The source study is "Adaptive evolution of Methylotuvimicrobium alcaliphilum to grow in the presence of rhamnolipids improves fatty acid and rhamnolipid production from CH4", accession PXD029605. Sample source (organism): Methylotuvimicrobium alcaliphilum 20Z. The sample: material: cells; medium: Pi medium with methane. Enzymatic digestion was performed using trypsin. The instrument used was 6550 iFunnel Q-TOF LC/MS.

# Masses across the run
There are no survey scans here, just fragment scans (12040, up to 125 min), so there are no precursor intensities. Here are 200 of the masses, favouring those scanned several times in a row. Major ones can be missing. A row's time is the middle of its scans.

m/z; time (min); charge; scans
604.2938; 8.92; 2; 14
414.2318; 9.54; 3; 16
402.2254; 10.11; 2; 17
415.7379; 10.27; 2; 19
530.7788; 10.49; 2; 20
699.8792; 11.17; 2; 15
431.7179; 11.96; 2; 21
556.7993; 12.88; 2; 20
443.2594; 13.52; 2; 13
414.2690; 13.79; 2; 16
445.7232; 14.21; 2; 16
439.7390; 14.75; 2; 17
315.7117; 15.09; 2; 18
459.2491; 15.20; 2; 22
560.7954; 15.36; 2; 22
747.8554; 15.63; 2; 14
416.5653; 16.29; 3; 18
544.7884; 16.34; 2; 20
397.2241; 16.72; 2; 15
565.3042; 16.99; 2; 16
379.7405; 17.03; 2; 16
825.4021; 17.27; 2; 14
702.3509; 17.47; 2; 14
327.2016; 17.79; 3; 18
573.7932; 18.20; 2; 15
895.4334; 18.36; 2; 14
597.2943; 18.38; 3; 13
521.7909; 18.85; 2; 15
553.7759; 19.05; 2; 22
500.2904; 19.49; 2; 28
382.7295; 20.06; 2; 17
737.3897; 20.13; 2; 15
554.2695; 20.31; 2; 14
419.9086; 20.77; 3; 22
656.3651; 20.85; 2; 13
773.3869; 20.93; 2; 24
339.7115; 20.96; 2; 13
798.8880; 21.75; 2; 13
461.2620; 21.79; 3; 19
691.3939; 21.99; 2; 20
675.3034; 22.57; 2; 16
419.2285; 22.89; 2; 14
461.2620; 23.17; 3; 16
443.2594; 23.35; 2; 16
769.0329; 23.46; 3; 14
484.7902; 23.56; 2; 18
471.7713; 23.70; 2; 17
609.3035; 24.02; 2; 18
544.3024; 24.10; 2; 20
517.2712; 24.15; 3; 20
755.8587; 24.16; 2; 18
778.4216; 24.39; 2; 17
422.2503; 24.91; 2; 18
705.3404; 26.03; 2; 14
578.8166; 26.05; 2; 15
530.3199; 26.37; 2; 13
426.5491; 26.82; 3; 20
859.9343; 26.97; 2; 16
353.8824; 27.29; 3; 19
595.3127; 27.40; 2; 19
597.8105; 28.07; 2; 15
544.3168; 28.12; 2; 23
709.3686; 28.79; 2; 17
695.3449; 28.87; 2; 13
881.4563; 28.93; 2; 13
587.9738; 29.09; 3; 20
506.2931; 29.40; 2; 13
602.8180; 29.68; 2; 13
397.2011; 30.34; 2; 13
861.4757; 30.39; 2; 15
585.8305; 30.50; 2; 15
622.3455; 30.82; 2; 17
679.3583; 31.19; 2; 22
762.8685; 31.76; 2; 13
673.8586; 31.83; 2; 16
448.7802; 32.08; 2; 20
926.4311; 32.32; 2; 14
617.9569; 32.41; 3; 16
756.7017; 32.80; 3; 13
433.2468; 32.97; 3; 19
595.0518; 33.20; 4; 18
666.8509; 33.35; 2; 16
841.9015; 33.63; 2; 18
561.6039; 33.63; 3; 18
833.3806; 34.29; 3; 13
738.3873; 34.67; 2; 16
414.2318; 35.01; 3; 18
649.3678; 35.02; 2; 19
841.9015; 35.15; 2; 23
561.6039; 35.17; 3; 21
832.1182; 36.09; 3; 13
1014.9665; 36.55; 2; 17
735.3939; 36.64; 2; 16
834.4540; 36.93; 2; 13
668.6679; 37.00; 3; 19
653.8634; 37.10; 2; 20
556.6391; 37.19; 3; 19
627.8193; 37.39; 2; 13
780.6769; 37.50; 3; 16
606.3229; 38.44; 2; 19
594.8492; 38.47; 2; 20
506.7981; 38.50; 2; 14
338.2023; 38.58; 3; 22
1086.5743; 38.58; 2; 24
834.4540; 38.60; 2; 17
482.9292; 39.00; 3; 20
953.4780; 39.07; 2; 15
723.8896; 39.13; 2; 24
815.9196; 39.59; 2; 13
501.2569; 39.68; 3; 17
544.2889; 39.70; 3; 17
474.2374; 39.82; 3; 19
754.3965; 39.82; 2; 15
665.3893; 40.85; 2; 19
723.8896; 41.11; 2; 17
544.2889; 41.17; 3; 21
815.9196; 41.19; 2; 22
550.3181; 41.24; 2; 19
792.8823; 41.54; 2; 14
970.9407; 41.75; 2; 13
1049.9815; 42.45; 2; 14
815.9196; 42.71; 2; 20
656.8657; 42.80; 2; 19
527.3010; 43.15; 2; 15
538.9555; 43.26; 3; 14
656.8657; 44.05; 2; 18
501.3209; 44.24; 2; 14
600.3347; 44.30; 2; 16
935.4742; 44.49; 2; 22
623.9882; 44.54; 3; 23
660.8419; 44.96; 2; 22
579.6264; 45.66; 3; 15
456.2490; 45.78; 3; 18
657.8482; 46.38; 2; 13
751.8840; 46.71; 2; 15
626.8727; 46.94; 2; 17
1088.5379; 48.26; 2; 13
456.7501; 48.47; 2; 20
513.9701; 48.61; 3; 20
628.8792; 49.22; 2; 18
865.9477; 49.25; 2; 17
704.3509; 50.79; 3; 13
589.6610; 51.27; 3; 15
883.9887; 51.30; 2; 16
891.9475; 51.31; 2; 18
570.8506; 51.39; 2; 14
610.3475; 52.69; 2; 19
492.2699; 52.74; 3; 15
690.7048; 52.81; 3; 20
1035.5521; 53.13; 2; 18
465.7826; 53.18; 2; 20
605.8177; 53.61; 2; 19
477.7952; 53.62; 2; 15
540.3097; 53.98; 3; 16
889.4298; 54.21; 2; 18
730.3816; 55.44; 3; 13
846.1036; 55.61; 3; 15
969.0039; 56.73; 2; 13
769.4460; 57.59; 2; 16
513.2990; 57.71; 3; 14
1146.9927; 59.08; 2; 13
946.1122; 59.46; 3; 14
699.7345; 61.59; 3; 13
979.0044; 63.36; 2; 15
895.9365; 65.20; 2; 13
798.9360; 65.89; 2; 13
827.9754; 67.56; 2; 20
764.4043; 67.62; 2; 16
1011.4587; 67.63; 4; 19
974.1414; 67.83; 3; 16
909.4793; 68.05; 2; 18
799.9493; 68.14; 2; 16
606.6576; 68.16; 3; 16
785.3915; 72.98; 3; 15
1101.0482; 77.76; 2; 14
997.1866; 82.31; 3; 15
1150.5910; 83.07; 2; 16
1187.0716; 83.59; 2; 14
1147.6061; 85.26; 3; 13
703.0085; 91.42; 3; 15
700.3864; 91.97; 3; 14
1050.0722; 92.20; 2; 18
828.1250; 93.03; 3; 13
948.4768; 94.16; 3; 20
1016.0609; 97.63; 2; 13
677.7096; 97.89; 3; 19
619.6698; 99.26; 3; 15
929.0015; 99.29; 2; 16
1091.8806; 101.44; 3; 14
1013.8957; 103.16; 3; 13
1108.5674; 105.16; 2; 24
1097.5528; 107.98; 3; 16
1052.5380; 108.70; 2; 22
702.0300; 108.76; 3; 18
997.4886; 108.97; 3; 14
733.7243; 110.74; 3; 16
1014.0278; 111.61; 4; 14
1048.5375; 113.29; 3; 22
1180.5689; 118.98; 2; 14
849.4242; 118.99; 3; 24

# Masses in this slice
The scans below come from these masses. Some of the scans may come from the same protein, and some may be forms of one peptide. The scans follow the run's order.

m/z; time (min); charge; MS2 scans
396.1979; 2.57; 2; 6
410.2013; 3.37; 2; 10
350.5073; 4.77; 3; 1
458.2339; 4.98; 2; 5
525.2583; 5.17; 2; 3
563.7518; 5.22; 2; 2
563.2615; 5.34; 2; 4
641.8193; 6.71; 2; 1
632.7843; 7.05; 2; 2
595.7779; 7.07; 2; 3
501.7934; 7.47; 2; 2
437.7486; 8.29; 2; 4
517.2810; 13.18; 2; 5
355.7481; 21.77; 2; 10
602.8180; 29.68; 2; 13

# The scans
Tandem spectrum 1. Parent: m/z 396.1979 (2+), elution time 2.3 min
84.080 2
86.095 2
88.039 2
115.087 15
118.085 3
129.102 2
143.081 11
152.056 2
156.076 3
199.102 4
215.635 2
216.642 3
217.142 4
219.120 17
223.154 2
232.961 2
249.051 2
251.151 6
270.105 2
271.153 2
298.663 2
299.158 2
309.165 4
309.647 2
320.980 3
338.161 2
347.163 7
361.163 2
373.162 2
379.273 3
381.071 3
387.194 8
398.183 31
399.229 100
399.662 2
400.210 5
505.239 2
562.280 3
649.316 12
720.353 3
Fragment assignments:
  84.080 immonium K-NH3
  88.039 immonium D
  115.087 a2
  129.102 y1-H2O
  143.081 b2
  387.194 parent-H2O^2+
  562.280 y6
  649.316 y7
  720.353 y8
Rank 1: AASDAASAK (90%)

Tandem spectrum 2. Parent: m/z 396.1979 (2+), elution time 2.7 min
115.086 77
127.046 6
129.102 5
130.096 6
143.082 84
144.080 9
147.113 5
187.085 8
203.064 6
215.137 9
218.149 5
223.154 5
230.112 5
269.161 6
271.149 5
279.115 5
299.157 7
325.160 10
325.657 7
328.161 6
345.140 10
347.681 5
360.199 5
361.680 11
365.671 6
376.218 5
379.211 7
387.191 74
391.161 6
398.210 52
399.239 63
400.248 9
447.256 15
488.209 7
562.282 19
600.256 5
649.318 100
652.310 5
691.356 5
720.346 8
Same precursor as scan 1 and at about the same time. Shared peaks include that scan's b2, y6, y7 and y8.
Fragment assignments:
  115.086 a2
  129.102 y1-H2O
  143.082 b2
  147.113 y1
  218.149 y2
  230.112 b3
  325.160 y7^2+
  345.140 b4
  376.218 y4
  387.191 parent-H2O^2+
  447.256 y5
  562.282 y6
  649.318 y7
  720.346 y8
Rank 1: AASDAASAK (99%)

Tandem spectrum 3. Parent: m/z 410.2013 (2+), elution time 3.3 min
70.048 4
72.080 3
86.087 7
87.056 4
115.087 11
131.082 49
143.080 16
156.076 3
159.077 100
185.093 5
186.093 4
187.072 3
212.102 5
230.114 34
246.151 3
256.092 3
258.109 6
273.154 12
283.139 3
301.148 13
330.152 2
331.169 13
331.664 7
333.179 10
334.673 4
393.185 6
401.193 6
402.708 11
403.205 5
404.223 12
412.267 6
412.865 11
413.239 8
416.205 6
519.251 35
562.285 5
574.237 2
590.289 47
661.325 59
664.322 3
Fragment assignments:
  115.087 internal AA-CO
  131.082 a2
  143.080 internal AA
  159.077 b2
  187.072 internal AD
  212.102 b3-H2O
  230.114 b3
  258.109 internal AAD
  273.154 a4
  283.139 b4-H2O
  301.148 b4
  331.169 y7^2+
  401.193 parent-H2O^2+
  404.223 y4
  519.251 y5
  574.237 b7
  590.289 y6
  661.325 y7
Rank 1: SAAADASAR (99%)

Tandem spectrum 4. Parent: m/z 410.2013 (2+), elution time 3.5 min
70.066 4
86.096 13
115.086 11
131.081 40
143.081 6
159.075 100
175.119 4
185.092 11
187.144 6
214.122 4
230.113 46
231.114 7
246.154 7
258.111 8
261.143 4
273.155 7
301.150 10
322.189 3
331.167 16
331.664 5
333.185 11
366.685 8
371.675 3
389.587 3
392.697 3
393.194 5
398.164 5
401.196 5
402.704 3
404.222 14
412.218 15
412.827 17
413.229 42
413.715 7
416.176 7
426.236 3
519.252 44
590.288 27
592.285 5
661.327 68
Same precursor as scan 3 and at about the same time. Shared peaks include that scan's b2, b3, b4, y4, y5, y6, y7 and y7^2+.
Fragment assignments:
  115.086 internal AA-CO
  131.081 a2
  143.081 internal AA
  159.075 b2
  175.119 y1
  230.113 b3
  246.154 y2
  273.155 a4
  301.150 b4
  331.167 y7^2+
  333.185 y3
  366.685 y8^2+
  398.164 b5-H2O
  401.196 parent-H2O^2+
  404.222 y4
  416.176 b5
  519.252 y5
  590.288 y6
  661.327 y7
Rank 1: SAAADASAR (99%)

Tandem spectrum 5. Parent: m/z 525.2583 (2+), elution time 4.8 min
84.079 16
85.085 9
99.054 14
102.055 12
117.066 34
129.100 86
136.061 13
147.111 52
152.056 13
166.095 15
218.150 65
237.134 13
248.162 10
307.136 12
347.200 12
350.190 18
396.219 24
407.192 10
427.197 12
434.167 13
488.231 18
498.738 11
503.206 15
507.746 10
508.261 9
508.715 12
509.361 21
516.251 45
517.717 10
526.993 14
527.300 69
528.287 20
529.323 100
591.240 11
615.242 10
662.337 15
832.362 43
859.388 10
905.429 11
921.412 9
Fragment assignments:
  84.079 immonium K-NH3
  102.055 immonium E
  117.066 a2
  129.100 y1-H2O
  147.111 y1
  218.150 y2
  488.231 y9-NH3^2+
  503.206 b5
  516.251 parent-H2O^2+
  662.337 y6
  832.362 b8
Rank 1: GSDKDSIEAK (90%)

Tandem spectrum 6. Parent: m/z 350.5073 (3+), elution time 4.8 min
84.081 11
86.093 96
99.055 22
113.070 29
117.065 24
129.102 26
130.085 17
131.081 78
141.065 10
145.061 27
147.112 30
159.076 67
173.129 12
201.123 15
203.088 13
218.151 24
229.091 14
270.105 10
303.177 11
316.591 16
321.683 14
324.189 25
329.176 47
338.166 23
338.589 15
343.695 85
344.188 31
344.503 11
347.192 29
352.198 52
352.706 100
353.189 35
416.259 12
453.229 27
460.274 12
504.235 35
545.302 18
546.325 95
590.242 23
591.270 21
Fragment assignments:
  84.081 immonium K-NH3
  117.065 a2
  129.102 y1-H2O
  130.085 y1-NH3
  145.061 b2
  147.112 y1
  201.123 y2-NH3
  218.151 y2
  329.176 y3-H2O
  344.503 parent-H2O^3+
  347.192 y3
  453.229 y8^2+
  460.274 y4
  590.242 b6
Rank 1: GSDKDSIEAK (99%)

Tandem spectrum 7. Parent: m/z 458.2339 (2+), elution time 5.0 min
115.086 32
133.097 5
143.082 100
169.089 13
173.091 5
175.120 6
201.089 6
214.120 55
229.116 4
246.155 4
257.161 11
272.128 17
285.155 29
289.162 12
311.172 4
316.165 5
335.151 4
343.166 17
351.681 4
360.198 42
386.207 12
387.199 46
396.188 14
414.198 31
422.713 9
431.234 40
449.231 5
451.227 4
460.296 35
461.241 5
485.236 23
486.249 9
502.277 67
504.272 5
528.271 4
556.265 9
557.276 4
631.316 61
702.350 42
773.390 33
Fragment assignments:
  115.086 a2
  143.082 b2
  173.091 internal AE-CO
  175.120 y1
  201.089 internal AE
  214.120 b3
  257.161 a4
  285.155 b4
  289.162 y2
  316.165 y6^2+
  343.166 y3-NH3
  351.681 y7^2+
  360.198 y3
  386.207 a5
  387.199 y8^2+
  396.188 b5-H2O
  414.198 b5
  422.713 y9^2+
  431.234 y4
  449.231 parent-H2O^2+
  485.236 b6
  502.277 y5
  556.265 b7
  631.316 y6
  702.350 y7
  773.390 y8
Rank 1: AAAAEAAANR (99%)

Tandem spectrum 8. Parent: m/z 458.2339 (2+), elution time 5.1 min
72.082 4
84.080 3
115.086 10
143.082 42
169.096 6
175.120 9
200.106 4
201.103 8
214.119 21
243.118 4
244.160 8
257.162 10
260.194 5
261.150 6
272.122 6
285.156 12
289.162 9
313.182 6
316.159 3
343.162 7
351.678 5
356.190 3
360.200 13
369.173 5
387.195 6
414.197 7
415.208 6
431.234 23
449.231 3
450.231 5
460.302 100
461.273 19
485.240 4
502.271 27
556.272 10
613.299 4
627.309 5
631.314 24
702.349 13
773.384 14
The same precursor as scan 7 and at about the same time. Recurring here: scan 7's y4, y5, y6, y6^2+, y7, y7^2+, y8 and y8^2+.
Fragment assignments:
  115.086 a2
  143.082 b2
  175.120 y1
  214.119 b3
  257.162 a4
  272.122 internal AAE
  285.156 b4
  289.162 y2
  316.159 y6^2+
  343.162 y7-NH3^2+
  351.678 y7^2+
  360.200 y3
  387.195 y8^2+
  414.197 b5
  431.234 y4
  449.231 parent-H2O^2+
  485.240 b6
  502.271 y5
  556.272 b7
  613.299 y6-H2O
  627.309 b8
  631.314 y6
  702.349 y7
  773.384 y8
Rank 1: AAAAEAAANR (99%)

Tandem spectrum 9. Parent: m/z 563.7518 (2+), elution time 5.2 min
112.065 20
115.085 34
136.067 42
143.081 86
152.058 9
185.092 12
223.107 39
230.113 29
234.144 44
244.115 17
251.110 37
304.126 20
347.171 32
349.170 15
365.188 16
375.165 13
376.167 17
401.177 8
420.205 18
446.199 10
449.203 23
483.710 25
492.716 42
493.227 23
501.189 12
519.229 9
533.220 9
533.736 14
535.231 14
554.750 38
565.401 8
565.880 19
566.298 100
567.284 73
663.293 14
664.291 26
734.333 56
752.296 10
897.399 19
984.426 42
Fragment assignments:
  115.085 a2
  143.081 b2
  230.113 b3
  234.144 y2
  349.170 y3
  375.165 b4-H2O
  420.205 y4
  446.199 b5-H2O
  449.203 y8^2+
  483.710 y9-H2O^2+
  492.716 y9^2+
  519.229 y10-H2O^2+
  535.231 y5
  554.750 parent-H2O^2+
  663.293 y6
  734.333 y7
  897.399 y8
  984.426 y9
Rank 1: AASYAQDAN[Deamidated]SK (99%)

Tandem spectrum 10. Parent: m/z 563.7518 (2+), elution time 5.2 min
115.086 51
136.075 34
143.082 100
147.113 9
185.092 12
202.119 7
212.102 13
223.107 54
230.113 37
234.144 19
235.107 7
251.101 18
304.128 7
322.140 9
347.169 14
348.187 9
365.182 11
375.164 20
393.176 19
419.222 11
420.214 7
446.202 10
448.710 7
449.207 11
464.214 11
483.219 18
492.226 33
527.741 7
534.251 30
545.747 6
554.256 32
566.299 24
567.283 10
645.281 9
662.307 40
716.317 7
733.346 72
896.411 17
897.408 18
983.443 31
Fragment assignments:
  115.086 a2
  136.075 immonium Y
  143.082 b2
  147.113 y1
  202.119 a3
  212.102 b3-H2O
  223.107 internal SY-CO
  230.113 b3
  234.144 y2
  235.107 internal YA
  251.101 internal SY
  304.128 internal ASY-H2O
  322.140 internal ASY
  348.187 y3
  365.182 a4
  375.164 b4-H2O
  393.176 b4
  419.222 y4
  446.202 b5-H2O
  448.710 y8^2+
  449.207 y8^2+ iso1
  464.214 b5
  483.219 y9-H2O^2+
  492.226 y9^2+
  527.741 y10^2+
  534.251 y5
  554.256 parent-H2O^2+
  645.281 y6-NH3
  662.307 y6
  716.317 y7-NH3
  733.346 y7
  896.411 y8
  897.408 y8 iso1
  983.443 y9
Rank 1: AASYAQDANSK selected as M+1 (90%)

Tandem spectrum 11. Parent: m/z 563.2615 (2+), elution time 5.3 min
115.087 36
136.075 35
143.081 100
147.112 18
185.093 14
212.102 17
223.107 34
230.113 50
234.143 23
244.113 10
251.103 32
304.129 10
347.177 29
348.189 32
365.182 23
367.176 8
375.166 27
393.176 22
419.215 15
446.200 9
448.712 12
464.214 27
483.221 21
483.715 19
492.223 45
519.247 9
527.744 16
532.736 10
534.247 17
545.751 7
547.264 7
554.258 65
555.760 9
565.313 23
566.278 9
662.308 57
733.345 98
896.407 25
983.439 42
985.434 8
Against scan 9, the neutral mass is about 0.98 Da lighter. The peaks in common include scan 9's b2, b3 and y2. Shifted by that mass: scan 9's y3 to 348.189, y5 to 534.247, y6 to 662.308, y7 to 733.345, y8 to 896.407.
Fragment assignments:
  115.087 a2
  136.075 immonium Y
  143.081 b2
  147.112 y1
  212.102 b3-H2O
  223.107 internal SY-CO
  230.113 b3
  234.143 y2
  251.103 internal SY
  348.189 y3
  365.182 a4
  367.176 y7^2+
  375.166 b4-H2O
  393.176 b4
  446.200 b5-H2O
  448.712 y8^2+
  464.214 b5
  483.221 y9-H2O^2+
  483.715 y9-NH3^2+
  492.223 y9^2+
  527.744 y10^2+
  534.247 y5
  554.258 parent-H2O^2+
  662.308 y6
  733.345 y7
  896.407 y8
  983.439 y9
Rank 1: AASYAQDANSK (99%)

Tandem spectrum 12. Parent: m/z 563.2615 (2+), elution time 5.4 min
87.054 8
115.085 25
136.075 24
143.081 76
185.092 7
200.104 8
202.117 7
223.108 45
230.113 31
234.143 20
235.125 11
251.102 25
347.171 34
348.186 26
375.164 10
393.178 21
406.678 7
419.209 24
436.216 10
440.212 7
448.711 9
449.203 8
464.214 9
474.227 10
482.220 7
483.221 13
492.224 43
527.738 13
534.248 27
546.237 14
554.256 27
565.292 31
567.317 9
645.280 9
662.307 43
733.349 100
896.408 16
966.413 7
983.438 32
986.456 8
The same precursor as scan 11 and at about the same time. Shared peaks include that scan's y5, y6, y7, y8, y8^2+, y9, y9^2+ and y10^2+.
Fragment assignments:
  87.054 immonium N
  115.085 a2
  136.075 immonium Y
  143.081 b2
  200.104 internal AQ
  202.117 a3
  223.108 internal SY-CO
  230.113 b3
  234.143 y2
  251.102 internal SY
  348.186 y3
  375.164 b4-H2O
  393.178 b4
  436.216 a5
  448.711 y8^2+
  464.214 b5
  483.221 y9-H2O^2+
  492.224 y9^2+
  527.738 y10^2+
  534.248 y5
  554.256 parent-H2O^2+
  645.280 y6-NH3
  662.307 y6
  733.349 y7
  896.408 y8
  966.413 y9-NH3
  983.438 y9
Rank 1: AASYAQDANSK (99%)

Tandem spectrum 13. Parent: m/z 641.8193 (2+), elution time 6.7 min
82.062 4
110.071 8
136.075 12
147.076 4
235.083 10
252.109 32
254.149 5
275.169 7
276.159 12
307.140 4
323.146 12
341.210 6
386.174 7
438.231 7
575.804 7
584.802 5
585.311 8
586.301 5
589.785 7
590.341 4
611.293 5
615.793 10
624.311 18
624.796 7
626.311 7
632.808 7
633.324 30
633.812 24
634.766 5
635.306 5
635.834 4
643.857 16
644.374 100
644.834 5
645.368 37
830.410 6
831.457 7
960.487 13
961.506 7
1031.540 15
Fragment assignments:
  110.071 immonium H
  235.083 b2-NH3
  252.109 b2
  276.159 y2
  323.146 b3
  575.804 y11-H2O^2+
  584.802 y11^2+
  632.808 parent-H2O^2+
  831.457 y8
  960.487 y9
  1031.540 y10
Rank 1: NHAEGIVNATEK (90%)

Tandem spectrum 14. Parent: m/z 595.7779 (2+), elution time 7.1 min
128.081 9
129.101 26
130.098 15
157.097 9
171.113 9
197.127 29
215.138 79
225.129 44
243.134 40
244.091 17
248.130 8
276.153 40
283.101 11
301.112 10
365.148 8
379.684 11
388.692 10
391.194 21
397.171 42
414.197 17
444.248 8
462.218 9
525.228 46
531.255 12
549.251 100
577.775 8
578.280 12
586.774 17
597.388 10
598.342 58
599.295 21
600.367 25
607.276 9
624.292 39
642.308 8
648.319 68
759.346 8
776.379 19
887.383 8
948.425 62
Fragment assignments:
  129.101 y1-H2O
  171.113 internal LG
  215.138 a2
  243.134 b2
  244.091 internal DQ
  276.153 y2
  301.112 internal GDQ
  379.684 y7-H2O^2+
  388.692 y7^2+
  397.171 b4-H2O
  414.197 internal LGDQ
  462.218 y4
  525.228 b5-H2O
  531.255 y10^2+
  549.251 y5
  586.774 parent-H2O^2+
  624.292 b6-H2O
  642.308 b6
  648.319 y6
  759.346 y7-NH3
  776.379 y7
  948.425 y9
Rank 1: ELGDQVSADEK (99%)

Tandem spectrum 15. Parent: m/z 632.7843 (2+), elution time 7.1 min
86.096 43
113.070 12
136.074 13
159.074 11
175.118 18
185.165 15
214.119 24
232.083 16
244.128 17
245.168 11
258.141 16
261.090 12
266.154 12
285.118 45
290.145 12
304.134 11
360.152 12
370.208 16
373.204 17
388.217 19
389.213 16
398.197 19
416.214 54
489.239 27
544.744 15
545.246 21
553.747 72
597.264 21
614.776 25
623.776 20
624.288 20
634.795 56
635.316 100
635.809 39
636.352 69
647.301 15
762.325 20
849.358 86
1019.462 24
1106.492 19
Fragment assignments:
  86.096 immonium L/I
  159.074 b2
  175.118 y1
  285.118 b4-H2O
  290.145 y2
  388.217 a5
  389.213 y3
  398.197 b5-H2O
  416.214 b5
  544.744 y10-H2O^2+
  545.246 y10-NH3^2+
  553.747 y10^2+
  597.264 y11^2+
  623.776 parent-H2O^2+
  647.301 y5
  762.325 y6
  849.358 y7
  1019.462 y9
  1106.492 y10
Rank 1: ASSGLSDEEVDR (99%)

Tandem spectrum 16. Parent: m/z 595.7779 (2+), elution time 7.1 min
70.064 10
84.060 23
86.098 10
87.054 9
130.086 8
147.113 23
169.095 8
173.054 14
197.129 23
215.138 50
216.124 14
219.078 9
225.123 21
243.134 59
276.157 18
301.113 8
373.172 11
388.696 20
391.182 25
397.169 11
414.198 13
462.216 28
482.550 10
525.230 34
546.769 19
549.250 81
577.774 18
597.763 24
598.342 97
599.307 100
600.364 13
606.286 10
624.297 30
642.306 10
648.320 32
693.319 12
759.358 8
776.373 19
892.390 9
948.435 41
The same precursor as scan 14 and at about the same time. Recurring here: that scan's b6, y2, y4, y5, y6, y7, y7^2+ and y9.
Fragment assignments:
  86.098 immonium L/I
  130.086 y1-NH3
  147.113 y1
  173.054 internal GD
  215.138 a2
  225.123 b2-H2O
  243.134 b2
  276.157 y2
  301.113 internal GDQ
  373.172 y3-H2O
  388.696 y7^2+
  391.182 y3
  397.169 b4-H2O
  414.198 internal LGDQ
  462.216 y4
  525.230 b5-H2O
  549.250 y5
  624.297 b6-H2O
  642.306 b6
  648.320 y6
  759.358 y7-NH3
  776.373 y7
  948.435 y9
Rank 1: ELGDQVSADEK (99%)

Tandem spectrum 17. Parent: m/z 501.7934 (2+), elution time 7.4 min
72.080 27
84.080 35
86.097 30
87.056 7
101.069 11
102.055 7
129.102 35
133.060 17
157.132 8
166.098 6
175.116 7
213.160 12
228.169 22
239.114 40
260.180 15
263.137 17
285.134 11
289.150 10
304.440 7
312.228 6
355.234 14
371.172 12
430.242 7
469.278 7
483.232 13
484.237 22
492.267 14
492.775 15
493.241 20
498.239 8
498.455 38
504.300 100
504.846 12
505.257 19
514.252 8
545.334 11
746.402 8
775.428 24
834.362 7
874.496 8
Fragment assignments:
  72.080 immonium V
  84.080 immonium K-NH3
  86.097 immonium L/I
  102.055 immonium E
  175.116 y1
  228.169 b2
  545.334 y5
  775.428 y7
  874.496 y8
Rank 1: KVTELVSAR (90%)

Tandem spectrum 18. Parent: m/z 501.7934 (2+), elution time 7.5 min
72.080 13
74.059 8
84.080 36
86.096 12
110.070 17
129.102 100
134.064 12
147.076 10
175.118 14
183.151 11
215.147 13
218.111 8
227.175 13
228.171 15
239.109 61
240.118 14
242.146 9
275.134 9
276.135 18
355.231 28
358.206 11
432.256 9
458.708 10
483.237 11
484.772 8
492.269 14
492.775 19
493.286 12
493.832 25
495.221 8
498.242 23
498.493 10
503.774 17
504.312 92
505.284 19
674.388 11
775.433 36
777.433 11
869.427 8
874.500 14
Same precursor as scan 17 and at about the same time. Recurring here: scan 17's b2, y1, y7 and y8.
Fragment assignments:
  72.080 immonium V
  74.059 immonium T
  84.080 immonium K-NH3
  86.096 immonium L/I
  175.118 y1
  228.171 b2
  432.256 y4
  493.286 parent-NH3^2+
  674.388 y6
  775.433 y7
  874.500 y8
Rank 1: KVTELVSAR (90%)

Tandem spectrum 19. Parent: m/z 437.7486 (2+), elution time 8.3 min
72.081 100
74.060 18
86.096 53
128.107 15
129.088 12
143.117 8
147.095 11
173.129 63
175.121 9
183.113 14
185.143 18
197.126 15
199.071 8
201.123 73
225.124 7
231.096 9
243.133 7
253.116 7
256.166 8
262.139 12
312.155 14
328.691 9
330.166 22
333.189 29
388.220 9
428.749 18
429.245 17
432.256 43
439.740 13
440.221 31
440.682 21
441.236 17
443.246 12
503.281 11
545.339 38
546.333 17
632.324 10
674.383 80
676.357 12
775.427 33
Relative to scan 17, this peptide measures about 128.09 Da lighter. Recurring here: scan 17's y1, y5 and y7.
Fragment assignments:
  72.081 immonium V
  74.060 immonium T
  86.096 immonium L/I
  173.129 a2
  175.121 y1
  183.113 b2-H2O
  201.123 b2
  225.124 internal EL-H2O
  231.096 internal TE
  243.133 internal EL
  312.155 b3-H2O
  328.691 y6-H2O^2+
  330.166 b3
  333.189 y3
  388.220 y7^2+
  428.749 parent-H2O^2+
  429.245 parent-NH3^2+
  432.256 y4
  443.246 b4
  545.339 y5
  674.383 y6
  775.427 y7
Rank 1: VTELVSAR (90%)

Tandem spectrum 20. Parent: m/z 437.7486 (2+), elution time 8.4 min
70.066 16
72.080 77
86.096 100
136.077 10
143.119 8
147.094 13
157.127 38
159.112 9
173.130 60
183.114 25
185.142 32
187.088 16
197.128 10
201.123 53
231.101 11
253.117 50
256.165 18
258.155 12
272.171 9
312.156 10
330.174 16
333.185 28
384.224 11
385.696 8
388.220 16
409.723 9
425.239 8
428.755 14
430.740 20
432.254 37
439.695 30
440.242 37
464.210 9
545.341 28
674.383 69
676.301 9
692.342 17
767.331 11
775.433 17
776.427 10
Same precursor as scan 19 and at about the same time. Recurring here: that scan's b2, y3, y4, y5, y6, y7 and y7^2+.
Fragment assignments:
  72.080 immonium V
  86.096 immonium L/I
  173.130 a2
  183.114 b2-H2O
  201.123 b2
  312.156 b3-H2O
  333.185 y3
  388.220 y7^2+
  425.239 b4-H2O
  428.755 parent-H2O^2+
  432.254 y4
  545.341 y5
  674.383 y6
  775.433 y7
Rank 1: VTELVSAR (90%)

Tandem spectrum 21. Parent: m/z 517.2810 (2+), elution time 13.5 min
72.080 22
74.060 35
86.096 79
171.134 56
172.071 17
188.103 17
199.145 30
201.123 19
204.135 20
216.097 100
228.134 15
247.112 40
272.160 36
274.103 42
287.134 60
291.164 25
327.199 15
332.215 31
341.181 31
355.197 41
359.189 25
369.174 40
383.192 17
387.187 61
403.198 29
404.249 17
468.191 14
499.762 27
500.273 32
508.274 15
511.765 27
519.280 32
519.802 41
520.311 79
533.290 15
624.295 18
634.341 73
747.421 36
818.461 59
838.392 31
Fragment assignments:
  74.060 a1
  86.096 immonium L/I
  188.103 a2
  201.123 internal LS
  204.135 y2
  216.097 b2
  287.134 b3
  291.164 y3
  383.192 b4-NH3
  387.187 internal ELSG
  404.249 y4
  508.274 parent-H2O^2+
  533.290 y5
  634.341 y6
  747.421 y7
  818.461 y8
Rank 1: TNALTELSGK (90%)

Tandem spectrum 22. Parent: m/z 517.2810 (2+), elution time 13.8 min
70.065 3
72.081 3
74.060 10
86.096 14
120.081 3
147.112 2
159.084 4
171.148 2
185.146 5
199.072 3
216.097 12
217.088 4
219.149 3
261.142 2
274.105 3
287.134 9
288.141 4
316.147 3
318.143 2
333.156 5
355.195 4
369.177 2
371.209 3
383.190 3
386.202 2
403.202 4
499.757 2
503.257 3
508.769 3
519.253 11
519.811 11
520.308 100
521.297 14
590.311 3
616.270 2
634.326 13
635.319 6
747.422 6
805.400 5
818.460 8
The same precursor as scan 21 and at about the same time. Recurring here: that scan's b2, b3, y7 and y8.
Fragment assignments:
  74.060 a1
  86.096 immonium L/I
  147.112 y1
  199.072 b2-NH3
  216.097 b2
  287.134 b3
  383.190 b4-NH3
  508.769 parent-NH3^2+
  747.422 y7
  818.460 y8
Rank 1: TNALTELSGK (90%)

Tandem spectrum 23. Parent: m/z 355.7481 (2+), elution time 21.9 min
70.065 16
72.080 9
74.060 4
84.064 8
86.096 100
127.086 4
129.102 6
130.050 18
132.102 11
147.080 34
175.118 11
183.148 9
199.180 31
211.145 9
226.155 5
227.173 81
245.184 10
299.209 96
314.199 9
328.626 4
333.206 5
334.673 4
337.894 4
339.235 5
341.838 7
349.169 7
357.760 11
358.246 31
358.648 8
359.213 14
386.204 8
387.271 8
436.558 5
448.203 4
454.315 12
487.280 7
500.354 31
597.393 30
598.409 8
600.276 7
Fragment assignments: none made
Rank 1: not identified

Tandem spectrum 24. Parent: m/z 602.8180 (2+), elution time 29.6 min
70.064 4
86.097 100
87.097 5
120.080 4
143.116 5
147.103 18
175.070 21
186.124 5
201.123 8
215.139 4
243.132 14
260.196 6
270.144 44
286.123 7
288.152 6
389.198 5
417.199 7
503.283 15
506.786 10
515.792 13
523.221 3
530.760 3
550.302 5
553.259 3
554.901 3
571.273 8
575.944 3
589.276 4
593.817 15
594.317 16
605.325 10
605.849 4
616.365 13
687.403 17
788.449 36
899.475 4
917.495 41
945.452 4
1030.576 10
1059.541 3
Fragment assignments:
  86.097 immonium L/I
  175.070 b2
  201.123 internal SI
  215.139 internal IE-CO
  243.132 internal IE
  260.196 y2
  270.144 b3-H2O
  288.152 b3
  417.199 b4
  503.283 y4
  506.786 y9-H2O^2+
  515.792 y9^2+
  550.302 y10-H2O^2+
  571.273 b6-H2O
  589.276 b6
  593.817 parent-H2O^2+
  594.317 parent-H2O^2+ iso1
  616.365 y5
  687.403 y6
  788.449 y7
  899.475 y8-H2O
  917.495 y8
  945.452 b9
  1030.576 y9
Rank 1: SSIETAINELK (90%)

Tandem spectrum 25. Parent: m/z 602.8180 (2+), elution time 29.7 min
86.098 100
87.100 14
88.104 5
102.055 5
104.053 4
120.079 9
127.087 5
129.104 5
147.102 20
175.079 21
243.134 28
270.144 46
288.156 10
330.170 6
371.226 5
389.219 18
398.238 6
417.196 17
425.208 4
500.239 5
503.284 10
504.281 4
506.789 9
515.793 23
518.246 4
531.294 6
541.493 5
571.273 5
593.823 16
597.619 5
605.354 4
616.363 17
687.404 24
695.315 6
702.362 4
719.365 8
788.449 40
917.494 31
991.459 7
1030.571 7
Same precursor as scan 24 and at about the same time. Recurring here: that scan's b4, y4, y5, y6, y7, y8, y9 and y9^2+.
Fragment assignments:
  86.098 immonium L/I
  87.100 immonium L/I iso1
  102.055 immonium E
  129.104 y1-H2O
  243.134 internal IE
  270.144 b3-H2O
  288.156 b3
  371.226 y3-H2O
  417.196 b4
  500.239 b5-H2O
  503.284 y4
  506.789 y9-H2O^2+
  515.793 y9^2+
  518.246 b5
  571.273 b6-H2O
  593.823 parent-H2O^2+
  616.363 y5
  687.404 y6
  702.362 b7
  788.449 y7
  917.494 y8
  1030.571 y9
Rank 1: SSIETAINELK (90%)

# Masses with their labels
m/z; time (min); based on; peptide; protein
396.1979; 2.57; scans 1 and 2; AASDAASAK; Lipoprotein (G4SVE1)
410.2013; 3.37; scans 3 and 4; SAAADASAR; Lipoprotein (G4SVE1)
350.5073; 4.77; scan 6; GSDKDSIEAK; dnaK
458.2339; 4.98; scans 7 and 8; AAAAEAAANR; Lipoprotein (G4SVE1)
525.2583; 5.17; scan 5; GSDKDSIEAK; dnaK
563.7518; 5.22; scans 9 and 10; AASYAQDAN[Deamidated]SK; Lipoprotein (G4SVE1)
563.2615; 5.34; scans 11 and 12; AASYAQDANSK; Lipoprotein (G4SVE1)
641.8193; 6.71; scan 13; NHAEGIVNATEK; dnaK
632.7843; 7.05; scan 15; ASSGLSDEEVDR; dnaK
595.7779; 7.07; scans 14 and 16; ELGDQVSADEK; dnaK
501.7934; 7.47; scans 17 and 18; KVTELVSAR; dnaK
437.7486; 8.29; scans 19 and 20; VTELVSAR; dnaK
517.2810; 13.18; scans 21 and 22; TNALTELSGK; dnaK
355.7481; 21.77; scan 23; no label; -
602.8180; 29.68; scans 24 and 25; SSIETAINELK; dnaK

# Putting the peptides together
- Scans 1, 2, 3, 4, 7, 8, 9, 10, 11 and 12: 4 peptides of Lipoprotein (MEALZ_1223, G4SVE1). These scans cover residues 43-81 of its 92 residues.
- Scans 5, 6, 13, 14, 15, 16, 17, 18, 19, 20, 21, 22, 24 and 25: 8 peptides of Chaperone protein DnaK (dnaK, G4T2C5). These scans cover residues 503-514, 528-548, 552-573 and 578-597 of its 644 residues.